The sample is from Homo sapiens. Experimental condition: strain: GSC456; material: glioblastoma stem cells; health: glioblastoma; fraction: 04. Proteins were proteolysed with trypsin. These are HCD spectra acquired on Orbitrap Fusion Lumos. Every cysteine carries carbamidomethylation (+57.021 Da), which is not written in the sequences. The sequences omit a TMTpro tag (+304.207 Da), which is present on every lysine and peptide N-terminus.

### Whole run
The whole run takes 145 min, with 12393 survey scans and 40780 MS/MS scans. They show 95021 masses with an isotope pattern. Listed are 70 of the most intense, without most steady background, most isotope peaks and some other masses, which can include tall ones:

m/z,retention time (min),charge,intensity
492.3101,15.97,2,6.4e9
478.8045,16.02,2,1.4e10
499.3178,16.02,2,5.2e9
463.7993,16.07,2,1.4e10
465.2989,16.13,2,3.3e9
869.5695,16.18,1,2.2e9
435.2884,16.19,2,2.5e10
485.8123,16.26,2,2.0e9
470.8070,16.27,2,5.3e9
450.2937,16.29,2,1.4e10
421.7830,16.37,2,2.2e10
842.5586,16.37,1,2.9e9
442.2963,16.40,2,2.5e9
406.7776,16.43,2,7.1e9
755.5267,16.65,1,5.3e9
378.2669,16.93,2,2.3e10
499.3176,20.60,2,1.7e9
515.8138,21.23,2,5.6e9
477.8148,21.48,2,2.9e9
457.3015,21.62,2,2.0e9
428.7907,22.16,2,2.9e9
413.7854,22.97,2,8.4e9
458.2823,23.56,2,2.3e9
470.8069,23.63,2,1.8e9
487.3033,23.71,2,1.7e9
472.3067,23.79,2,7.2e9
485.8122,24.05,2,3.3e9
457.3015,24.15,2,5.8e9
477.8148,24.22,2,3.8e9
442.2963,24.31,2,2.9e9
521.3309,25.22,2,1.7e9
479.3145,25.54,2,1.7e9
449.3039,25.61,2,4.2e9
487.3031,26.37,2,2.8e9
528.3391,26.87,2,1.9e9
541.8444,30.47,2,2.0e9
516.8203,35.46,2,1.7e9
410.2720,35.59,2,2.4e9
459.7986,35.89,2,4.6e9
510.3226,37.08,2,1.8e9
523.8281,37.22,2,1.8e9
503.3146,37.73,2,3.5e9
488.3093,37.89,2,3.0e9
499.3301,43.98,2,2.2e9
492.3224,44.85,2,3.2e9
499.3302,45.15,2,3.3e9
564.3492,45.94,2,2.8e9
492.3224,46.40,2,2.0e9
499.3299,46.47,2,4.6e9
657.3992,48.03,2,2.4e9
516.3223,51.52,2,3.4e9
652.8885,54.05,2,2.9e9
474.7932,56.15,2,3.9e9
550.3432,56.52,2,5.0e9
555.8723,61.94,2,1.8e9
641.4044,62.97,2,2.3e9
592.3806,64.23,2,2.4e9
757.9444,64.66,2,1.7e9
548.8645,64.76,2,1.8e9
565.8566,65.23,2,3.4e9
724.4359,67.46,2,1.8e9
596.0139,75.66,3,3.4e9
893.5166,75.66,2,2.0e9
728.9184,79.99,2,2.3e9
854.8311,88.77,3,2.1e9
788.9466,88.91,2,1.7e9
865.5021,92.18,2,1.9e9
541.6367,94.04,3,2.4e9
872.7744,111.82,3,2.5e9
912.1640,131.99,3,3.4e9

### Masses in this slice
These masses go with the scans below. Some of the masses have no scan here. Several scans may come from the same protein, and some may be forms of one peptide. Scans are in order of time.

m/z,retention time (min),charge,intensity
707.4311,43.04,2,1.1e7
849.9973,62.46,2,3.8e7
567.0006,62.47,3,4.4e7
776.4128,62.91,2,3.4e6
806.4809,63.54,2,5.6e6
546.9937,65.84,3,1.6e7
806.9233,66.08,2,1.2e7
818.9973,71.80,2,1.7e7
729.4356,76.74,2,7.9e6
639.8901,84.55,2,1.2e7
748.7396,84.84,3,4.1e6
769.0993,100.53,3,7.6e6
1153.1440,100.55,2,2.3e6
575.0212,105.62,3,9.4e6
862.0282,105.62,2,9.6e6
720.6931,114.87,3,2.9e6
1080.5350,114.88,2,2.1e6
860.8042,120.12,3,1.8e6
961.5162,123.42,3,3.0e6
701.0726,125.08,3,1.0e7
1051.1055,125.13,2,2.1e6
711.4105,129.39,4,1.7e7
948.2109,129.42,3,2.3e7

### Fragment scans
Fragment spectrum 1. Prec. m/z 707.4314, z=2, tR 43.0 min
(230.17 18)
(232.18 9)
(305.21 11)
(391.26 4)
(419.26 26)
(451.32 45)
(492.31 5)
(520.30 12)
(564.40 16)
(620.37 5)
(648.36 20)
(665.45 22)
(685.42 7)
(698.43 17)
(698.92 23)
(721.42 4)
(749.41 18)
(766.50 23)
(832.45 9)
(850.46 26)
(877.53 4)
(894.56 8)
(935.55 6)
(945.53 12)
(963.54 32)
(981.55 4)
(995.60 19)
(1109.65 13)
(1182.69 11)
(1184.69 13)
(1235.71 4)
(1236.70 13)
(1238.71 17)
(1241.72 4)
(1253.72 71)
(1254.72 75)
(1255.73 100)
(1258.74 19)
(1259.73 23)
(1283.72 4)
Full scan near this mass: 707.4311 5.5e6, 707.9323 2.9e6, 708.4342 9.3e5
Proposed peptide: NTQTTIK
Reliability: 0.99
What each peak is:
451.32 → y1
963.54 → b6
419.26 → b1
850.46 → b5
698.92 → p-NH3++
766.50 → y4
665.45 → y3
648.36 → b3
995.60 → y6
749.41 → b4
698.43 → p-H2O++
564.40 → y2
520.30 → b2
945.53 → b6-H2O
305.21 → tag ion
832.45 → b5-H2O
894.56 → y5
935.55 → a6
492.31 → a2
620.37 → a3
721.42 → a4
391.26 → a1
877.53 → y5-NH3

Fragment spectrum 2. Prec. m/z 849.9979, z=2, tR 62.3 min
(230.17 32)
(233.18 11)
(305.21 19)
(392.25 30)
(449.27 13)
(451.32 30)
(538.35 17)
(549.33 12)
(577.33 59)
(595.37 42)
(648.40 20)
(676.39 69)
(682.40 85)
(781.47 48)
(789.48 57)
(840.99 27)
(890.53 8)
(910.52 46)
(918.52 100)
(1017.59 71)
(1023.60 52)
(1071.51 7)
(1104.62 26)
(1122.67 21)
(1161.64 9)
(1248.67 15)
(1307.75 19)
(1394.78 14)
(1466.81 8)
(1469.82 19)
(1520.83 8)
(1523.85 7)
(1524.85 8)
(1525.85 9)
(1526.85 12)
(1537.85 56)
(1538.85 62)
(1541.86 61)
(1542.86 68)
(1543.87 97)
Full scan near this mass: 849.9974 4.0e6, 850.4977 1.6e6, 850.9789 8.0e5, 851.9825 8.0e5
Proposed peptide: SGQVLEVSGSK
Reliability: 0.99
What each peak is:
918.52 → b6
682.40 → y4
1017.59 → b7
676.39 → b4
577.33 → b3
789.48 → b5
1023.60 → y7
781.47 → y5
910.52 → y6
595.37 → y3
451.32 → y1
392.25 → b1
840.99 → p-H2O++
1104.62 → b8
1122.67 → y8
648.40 → a4
1307.75 → y10
305.21 → tag ion
538.35 → y2
1248.67 → b10
449.27 → b2
549.33 → a3
1161.64 → b9
890.53 → a6

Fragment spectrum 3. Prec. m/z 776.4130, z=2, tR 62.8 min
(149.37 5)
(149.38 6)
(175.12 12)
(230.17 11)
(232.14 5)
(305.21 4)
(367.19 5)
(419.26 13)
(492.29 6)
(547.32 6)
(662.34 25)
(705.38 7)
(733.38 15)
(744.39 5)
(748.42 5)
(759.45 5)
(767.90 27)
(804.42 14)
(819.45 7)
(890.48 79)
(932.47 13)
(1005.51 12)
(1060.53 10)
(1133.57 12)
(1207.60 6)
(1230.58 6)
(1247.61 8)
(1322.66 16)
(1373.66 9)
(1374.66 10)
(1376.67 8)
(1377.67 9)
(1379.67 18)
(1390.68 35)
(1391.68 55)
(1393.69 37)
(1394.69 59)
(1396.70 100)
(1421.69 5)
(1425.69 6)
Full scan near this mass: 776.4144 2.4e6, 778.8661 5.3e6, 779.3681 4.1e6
Proposed peptide: NQDAAQQFLGR
Reliability: 0.99
What each peak is:
890.48 → y8
767.90 → p-NH3++
662.34 → b3
733.38 → b4
804.42 → b5
932.47 → b6
419.26 → b1
1005.51 → y9
1133.57 → y10
175.12 → y1
1060.53 → b7
819.45 → y7
705.38 → a4
492.29 → y4
1207.60 → b8
547.32 → b2
232.14 → y2
748.42 → y6
305.21 → tag ion

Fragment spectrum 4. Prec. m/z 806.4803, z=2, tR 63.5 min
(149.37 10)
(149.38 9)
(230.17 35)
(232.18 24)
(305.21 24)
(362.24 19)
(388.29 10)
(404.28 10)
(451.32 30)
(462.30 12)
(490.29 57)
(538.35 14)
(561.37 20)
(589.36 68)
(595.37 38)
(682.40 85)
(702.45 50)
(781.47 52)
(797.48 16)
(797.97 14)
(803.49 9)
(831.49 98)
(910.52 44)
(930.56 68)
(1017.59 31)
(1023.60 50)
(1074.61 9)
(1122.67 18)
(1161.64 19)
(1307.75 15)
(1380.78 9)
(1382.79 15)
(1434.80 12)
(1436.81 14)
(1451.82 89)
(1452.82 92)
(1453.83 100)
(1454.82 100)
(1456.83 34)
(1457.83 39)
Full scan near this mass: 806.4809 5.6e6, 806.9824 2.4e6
Compared with scan 2, the neutral mass is about 87.04 Da lighter. The peaks in common include that scan's y1, y2, y3, y4, y5, y6, y7 and y8. Moved by the same mass: scan 2's b2 to 362.24 (b1 here), b3 to 490.29 (b2 here), b4 to 589.36 (b3 here), b5 to 702.45 (b4 here), b6 to 831.49 (b5 here).
Proposed peptide: GQVLEVSGSK
Reliability: 0.99
What each peak is:
831.49 → b5
682.40 → y4
930.56 → b6
589.36 → b3
490.29 → b2
781.47 → y5
1023.60 → y7
702.45 → b4
910.52 → y6
595.37 → y3
1017.59 → b7
451.32 → y1
305.21 → tag ion
561.37 → a3
1161.64 → b9
362.24 → b1
1122.67 → y8
797.48 → p-H2O++
538.35 → y2
797.97 → p-NH3++
462.30 → a2
803.49 → a5
1074.61 → b8

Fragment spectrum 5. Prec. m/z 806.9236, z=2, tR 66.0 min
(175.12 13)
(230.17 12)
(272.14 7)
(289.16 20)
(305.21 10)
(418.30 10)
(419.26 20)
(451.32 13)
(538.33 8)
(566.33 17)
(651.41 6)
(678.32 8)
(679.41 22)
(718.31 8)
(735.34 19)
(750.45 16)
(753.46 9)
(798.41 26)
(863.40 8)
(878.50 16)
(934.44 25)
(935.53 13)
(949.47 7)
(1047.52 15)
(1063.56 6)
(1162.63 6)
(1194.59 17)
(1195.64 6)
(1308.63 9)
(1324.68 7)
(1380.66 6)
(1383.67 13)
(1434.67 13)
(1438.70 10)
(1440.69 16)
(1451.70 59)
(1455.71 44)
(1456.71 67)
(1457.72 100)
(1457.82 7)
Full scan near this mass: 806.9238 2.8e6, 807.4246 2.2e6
Proposed peptide: NFIAQGPYENR
Reliability: 0.99
What each peak is:
798.41 → p-NH3++
934.44 → y8
679.41 → b3
289.16 → y2
419.26 → b1
735.34 → y6
1194.59 → y10
566.33 → b2
750.45 → b4
878.50 → b5
1047.52 → y9
935.53 → b6
175.12 → y1
305.21 → tag ion
863.40 → y7
718.31 → y6-NH3
538.33 → a2
678.32 → y5
1324.68 → b9
272.14 → y2-NH3
1195.64 → b8
651.41 → a3

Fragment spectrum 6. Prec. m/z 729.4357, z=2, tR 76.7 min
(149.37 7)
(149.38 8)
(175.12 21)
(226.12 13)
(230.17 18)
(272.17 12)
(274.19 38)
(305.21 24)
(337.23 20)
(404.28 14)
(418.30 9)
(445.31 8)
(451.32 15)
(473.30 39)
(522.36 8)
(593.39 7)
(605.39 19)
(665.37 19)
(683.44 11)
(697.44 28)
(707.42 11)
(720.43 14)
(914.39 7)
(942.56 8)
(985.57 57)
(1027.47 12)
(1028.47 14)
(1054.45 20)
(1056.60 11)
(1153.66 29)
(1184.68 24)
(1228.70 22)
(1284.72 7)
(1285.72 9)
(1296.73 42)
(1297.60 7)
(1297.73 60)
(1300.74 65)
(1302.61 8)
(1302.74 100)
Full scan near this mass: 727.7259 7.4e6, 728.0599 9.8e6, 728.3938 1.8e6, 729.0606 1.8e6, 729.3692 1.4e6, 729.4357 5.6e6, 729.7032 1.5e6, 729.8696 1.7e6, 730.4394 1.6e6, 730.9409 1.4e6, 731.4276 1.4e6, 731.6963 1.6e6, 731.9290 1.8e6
Proposed peptide: PAPLTGTLEVR
Reliability: 0.99
What each peak is:
985.57 → y9
473.30 → b2
274.19 → y2
1184.68 → b9
305.21 → tag ion
175.12 → y1
720.43 → p-H2O++
1056.60 → y10
683.44 → b4
942.56 → b7
445.31 → a2

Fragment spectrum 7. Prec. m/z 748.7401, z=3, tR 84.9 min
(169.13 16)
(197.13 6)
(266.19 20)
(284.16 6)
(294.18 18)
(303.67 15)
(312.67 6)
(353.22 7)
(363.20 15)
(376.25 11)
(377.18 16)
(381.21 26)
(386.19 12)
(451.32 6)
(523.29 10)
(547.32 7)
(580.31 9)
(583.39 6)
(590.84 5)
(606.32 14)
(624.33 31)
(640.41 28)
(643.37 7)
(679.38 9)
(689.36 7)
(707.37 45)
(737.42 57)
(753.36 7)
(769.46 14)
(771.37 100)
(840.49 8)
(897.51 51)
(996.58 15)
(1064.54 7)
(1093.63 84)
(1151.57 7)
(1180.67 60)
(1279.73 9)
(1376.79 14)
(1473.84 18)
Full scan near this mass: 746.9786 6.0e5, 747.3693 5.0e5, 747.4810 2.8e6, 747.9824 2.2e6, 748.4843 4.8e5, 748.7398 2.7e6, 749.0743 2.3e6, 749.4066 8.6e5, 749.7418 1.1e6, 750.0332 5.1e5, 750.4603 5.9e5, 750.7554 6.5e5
Proposed peptide: AM[+15.9949]TM[+15.9949]PPVSPVGAEGPVVLR
Reliability: 0.99
What each peak is:
771.37 → b4
1093.63 → y11
1180.67 → y12
737.42 → y15++
897.51 → y9
707.37 → b4-CH4SO
624.33 → b3
640.41 → y6
381.21 → PPVS internal
1473.84 → y15
294.18 → PPV internal
169.13 → PV-CO internal
996.58 → y10
1376.79 → y14
606.32 → b3-H2O
769.46 → y7
376.25 → b1
523.29 → b2
1279.73 → y13
840.49 → y8
1064.54 → b7
753.36 → b4-H2O
353.22 → GPVV internal
547.32 → y11++
1151.57 → b8
197.13 → PV internal
583.39 → y5
284.16 → PVS internal
590.84 → y12++

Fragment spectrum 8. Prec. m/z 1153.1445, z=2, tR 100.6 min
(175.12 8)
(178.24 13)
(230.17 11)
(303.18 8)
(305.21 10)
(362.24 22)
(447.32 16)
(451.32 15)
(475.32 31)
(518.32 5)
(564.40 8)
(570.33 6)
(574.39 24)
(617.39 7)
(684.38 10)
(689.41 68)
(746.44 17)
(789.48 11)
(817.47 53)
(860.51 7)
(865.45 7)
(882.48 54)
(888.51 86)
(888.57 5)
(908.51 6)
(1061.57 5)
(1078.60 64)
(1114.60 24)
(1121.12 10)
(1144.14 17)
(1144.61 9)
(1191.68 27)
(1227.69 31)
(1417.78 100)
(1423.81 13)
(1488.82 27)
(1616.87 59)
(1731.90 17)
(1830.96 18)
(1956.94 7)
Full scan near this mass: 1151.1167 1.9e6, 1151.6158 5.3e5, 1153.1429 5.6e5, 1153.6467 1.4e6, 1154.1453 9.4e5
Proposed peptide: GIVN[+0.9840]GAAPELPVPTGGPAVGAR
Reliability: 0.99
What each peak is:
1417.78 → y15
888.51 → b7
689.41 → b4
1078.60 → y12
1616.87 → y18
882.48 → y10
817.47 → b6
1227.69 → b10
475.32 → b2
1488.82 → y16
1191.68 → y13
1114.60 → b9
574.39 → b3
362.24 → b1
1830.96 → y20
1144.14 → p-H2O++
746.44 → b5
1731.90 → y19
447.32 → a2
1423.81 → b12
789.48 → a6
684.38 → y8
305.21 → tag ion
175.12 → y1
303.18 → y3
860.51 → a7
865.45 → y10-NH3
570.33 → y6
1061.57 → y12-NH3

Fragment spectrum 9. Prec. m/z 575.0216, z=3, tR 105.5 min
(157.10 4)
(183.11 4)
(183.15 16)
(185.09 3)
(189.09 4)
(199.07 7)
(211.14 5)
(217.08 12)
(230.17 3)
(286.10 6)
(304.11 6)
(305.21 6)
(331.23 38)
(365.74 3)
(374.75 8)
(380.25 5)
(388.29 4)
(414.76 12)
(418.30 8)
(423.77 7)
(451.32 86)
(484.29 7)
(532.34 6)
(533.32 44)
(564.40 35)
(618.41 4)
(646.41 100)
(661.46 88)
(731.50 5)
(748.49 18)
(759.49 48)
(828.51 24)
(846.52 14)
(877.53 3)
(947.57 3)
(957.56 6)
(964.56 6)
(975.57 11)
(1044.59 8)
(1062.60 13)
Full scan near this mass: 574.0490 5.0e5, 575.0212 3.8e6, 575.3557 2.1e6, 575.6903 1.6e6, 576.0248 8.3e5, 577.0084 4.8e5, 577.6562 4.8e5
Proposed peptide: LDLISESPIK
Reliability: 0.99
What each peak is:
646.41 → b3
661.46 → y3
451.32 → y1
759.49 → b4
533.32 → b2
331.23 → y3++
564.40 → y2
828.51 → b5-H2O
748.49 → y4
183.15 → PI-CO internal
846.52 → b5
1062.60 → b7
217.08 → SE internal
975.57 → b6
374.75 → y4++
418.30 → b1
1044.59 → b7-H2O
199.07 → SE-H2O internal
286.10 → SES-H2O internal
304.11 → SES internal
964.56 → y6
957.56 → b6-H2O
305.21 → tag ion
731.50 → a4
211.14 → PI internal
618.41 → a3
157.10 → SP-CO internal
189.09 → SE-CO internal
365.74 → y4-H2O++
185.09 → SP internal
947.57 → a6
877.53 → y5

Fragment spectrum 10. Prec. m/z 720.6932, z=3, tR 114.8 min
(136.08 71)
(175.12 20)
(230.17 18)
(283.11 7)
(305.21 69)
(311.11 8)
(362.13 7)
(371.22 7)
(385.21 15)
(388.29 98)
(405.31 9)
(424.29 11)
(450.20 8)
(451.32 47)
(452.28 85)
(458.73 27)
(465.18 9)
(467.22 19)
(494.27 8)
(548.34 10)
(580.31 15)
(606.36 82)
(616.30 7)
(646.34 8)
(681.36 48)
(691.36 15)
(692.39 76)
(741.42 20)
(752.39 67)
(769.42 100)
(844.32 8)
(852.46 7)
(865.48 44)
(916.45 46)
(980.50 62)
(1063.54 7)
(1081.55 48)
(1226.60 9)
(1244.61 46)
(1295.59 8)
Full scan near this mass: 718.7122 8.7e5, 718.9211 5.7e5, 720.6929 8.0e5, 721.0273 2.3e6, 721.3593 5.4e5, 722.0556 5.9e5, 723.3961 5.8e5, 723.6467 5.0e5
Proposed peptide: FPGYM[+15.9949]YTDLATIYER
Reliability: 0.99
What each peak is:
769.42 → b4
452.28 → b1
606.36 → b3
136.08 → imm. Y
305.21 → tag ion
752.39 → y6
980.50 → y8
681.36 → y5
1081.55 → y9
1244.61 → y10
916.45 → b5
865.48 → y7
175.12 → y1
741.42 → a4
467.22 → y3
580.31 → y4
424.29 → a1
465.18 → PGYM[+15.9949] internal
1226.60 → y10-H2O
450.20 → y3-NH3
311.11 → YM[+15.9949] internal
1295.59 → b8
283.11 → YM[+15.9949]-CO internal
852.46 → b5-CH4SO
1063.54 → y9-H2O

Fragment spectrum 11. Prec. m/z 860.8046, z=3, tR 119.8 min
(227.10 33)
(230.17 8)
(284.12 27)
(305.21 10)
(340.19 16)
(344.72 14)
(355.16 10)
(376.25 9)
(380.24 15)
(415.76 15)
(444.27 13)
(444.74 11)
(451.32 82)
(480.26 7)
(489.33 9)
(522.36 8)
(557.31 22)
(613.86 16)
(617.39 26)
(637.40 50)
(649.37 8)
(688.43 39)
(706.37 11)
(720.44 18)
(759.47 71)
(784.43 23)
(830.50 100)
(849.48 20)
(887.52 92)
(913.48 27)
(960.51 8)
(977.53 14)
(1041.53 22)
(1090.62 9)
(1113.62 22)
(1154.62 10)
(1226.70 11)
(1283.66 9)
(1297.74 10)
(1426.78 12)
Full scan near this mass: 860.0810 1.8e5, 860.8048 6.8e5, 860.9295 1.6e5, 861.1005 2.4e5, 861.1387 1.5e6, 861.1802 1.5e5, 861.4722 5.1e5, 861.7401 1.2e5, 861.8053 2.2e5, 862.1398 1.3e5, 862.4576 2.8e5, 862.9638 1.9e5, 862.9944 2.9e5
Proposed peptide: ALGAAAAGPELAELQEM[+15.9949]WK
Reliability: 0.99
What each peak is:
830.50 → b7
887.52 → b8
451.32 → y1
759.47 → b6
637.40 → y2
688.43 → b5
227.10 → PE internal
284.12 → GPE internal
913.48 → y4
617.39 → b4
784.43 → y3
1113.62 → b10
1041.53 → y5
849.48 → y4-CH4SO
720.44 → y3-CH4SO
340.19 → PEL internal
977.53 → y5-CH4SO
1426.78 → b13
1226.70 → b11
1154.62 → y6
1297.74 → b12
355.16 → AGPE internal
305.21 → tag ion
1090.62 → y6-CH4SO
1283.66 → y7
489.33 → b2
376.25 → b1

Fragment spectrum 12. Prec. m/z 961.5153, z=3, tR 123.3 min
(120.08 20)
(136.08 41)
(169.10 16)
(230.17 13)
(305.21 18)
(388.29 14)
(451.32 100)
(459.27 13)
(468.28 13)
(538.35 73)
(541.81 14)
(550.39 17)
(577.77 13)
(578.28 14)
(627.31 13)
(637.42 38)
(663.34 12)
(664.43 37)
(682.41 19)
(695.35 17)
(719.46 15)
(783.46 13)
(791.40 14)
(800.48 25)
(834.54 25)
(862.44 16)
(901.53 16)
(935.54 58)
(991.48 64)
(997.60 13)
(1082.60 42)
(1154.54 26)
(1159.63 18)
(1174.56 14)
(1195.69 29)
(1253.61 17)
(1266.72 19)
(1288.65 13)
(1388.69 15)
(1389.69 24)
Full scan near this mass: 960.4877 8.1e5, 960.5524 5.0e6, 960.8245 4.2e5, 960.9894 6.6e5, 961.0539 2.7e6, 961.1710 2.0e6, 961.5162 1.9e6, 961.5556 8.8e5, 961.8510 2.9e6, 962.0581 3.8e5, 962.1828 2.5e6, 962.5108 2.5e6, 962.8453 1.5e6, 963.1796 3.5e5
Proposed peptide: YTLTM[+15.9949]EDLTPALSEYGINVK
Reliability: 0.99
What each peak is:
451.32 → y1
136.08 → imm. Y
664.43 → y3
834.54 → y5
1389.69 → b9 iso1
682.41 → b3
305.21 → tag ion
550.39 → y2
1388.69 → b9
1174.56 → b7
468.28 → b1
997.60 → y6
783.46 → b4

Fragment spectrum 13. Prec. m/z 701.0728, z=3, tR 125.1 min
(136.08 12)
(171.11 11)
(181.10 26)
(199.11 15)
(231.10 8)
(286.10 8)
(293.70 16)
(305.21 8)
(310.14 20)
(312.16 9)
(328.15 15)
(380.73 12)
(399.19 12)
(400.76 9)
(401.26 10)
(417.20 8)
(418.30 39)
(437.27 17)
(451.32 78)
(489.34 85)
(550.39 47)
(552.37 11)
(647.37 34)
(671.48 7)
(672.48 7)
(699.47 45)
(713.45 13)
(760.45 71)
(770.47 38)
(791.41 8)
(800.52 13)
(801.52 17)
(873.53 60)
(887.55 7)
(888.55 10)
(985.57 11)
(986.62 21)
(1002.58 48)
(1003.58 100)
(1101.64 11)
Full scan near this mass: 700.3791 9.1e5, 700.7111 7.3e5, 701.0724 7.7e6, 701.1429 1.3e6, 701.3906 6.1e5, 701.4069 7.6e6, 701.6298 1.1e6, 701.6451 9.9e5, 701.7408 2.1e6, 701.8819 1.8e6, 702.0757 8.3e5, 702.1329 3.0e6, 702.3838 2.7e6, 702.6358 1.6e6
Proposed peptide: LDNLLLDTEGYVK
Reliability: 0.99
What each peak is:
451.32 → y1
760.45 → b4
873.53 → b5
550.39 → y2
418.30 → b1
770.47 → y4
647.37 → b3
986.62 → b6
713.45 → y3
136.08 → imm. Y
1101.64 → b7
231.10 → TE internal
305.21 → tag ion

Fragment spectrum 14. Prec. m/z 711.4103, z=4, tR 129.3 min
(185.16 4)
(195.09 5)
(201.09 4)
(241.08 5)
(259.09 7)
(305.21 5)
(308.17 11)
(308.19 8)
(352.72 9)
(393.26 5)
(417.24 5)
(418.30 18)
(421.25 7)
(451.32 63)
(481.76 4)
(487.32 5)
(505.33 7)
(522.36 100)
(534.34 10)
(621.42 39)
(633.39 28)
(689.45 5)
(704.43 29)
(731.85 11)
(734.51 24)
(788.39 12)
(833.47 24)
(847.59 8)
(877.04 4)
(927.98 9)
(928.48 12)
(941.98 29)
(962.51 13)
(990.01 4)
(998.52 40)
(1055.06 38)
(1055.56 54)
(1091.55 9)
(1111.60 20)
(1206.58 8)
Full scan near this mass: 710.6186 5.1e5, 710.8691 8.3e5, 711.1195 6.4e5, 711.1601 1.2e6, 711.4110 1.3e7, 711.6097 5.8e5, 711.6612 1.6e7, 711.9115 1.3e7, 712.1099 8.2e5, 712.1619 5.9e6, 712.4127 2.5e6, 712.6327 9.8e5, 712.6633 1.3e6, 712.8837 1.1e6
Proposed peptide: ISQAEEEDQQLLGHLLLVAK
Reliability: 0.99
What each peak is:
522.36 → y2
451.32 → y1
1055.56 → b16++ iso1
998.52 → b15++
621.42 → y3
1055.06 → b16++
704.43 → b4
941.98 → b14++
633.39 → b3
833.47 → b5
734.51 → y4
1111.60 → b17++
418.30 → b1
962.51 → b6
308.17 → LGH internal
1091.55 → b7
847.59 → y5
1206.58 → b8
421.25 → LLGH internal
505.33 → b2
259.09 → EE internal
241.08 → EE-H2O internal
305.21 → tag ion
195.09 → GH internal
487.32 → b2-H2O
201.09 → AE internal
990.01 → b15-NH3++

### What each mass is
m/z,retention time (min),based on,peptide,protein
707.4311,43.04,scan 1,NTQTTIK,HNRNPK
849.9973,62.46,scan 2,SGQVLEVSGSK,ATP6V1B2
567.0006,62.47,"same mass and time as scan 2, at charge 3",SGQVLEVSGSK,ATP6V1B2
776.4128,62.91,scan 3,NQDAAQQFLGR,SPTBN2
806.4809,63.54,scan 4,GQVLEVSGSK,ATP6V1B2
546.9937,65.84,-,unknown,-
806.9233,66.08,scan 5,NFIAQGPYENR,ATP6V1B2
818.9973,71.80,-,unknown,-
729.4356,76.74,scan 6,PAPLTGTLEVR,PKN1
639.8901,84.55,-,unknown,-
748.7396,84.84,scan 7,AM[+15.9949]TM[+15.9949]PPVSPVGAEGPVVLR,SPTBN2
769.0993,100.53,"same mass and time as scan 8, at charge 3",GIVN[+0.9840]GAAPELPVPTGGPAVGAR,ATP6V1B2
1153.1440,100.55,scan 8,GIVN[+0.9840]GAAPELPVPTGGPAVGAR,ATP6V1B2
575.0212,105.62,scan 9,LDLISESPIK,HNRNPK
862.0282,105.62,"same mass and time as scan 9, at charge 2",LDLISESPIK,HNRNPK
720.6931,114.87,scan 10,FPGYM[+15.9949]YTDLATIYER,ATP6V1B2 (or a close relative)
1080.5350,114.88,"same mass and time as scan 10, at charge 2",FPGYM[+15.9949]YTDLATIYER,ATP6V1B2 (or a close relative)
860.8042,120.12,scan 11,ALGAAAAGPELAELQEM[+15.9949]WK,SPTBN2
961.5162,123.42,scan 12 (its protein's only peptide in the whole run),YTLTM[+15.9949]EDLTPALSEYGINVK,TAF10 (rests on one peptide)
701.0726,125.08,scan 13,LDNLLLDTEGYVK,PKN1
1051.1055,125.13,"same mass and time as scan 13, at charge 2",LDNLLLDTEGYVK,PKN1
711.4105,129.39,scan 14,ISQAEEEDQQLLGHLLLVAK,HINT2
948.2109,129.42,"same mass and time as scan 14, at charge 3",ISQAEEEDQQLLGHLLLVAK,HINT2

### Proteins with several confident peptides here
- Scans 1 and 9: 2 peptides of Heterogeneous nuclear ribonucleoprotein K (HNRNPK, P61978). These scans cover residues 173-179 and 210-219 of its 463 residues.
- Scans 2, 4, 5, 8 and 10: 5 peptides of V-type proton ATPase subunit B, brain isoform (ATP6V1B2, P21281). These scans cover residues 8-29, 83-93, 323-337 and 461-471 of its 511 residues. 1 of the peptides could also come from a close relative.
- Scans 3, 7 and 11: 3 peptides of Spectrin beta chain, non-erythrocytic 2 (SPTBN2, O15020). These scans cover residues 1263-1273, 1553-1571 and 2352-2370 of its 2390 residues.
- Scans 6 and 13: 2 peptides of Serine/threonine-protein kinase N1 (PKN1, Q16512). These scans cover residues 319-329 and 743-755 of its 942 residues.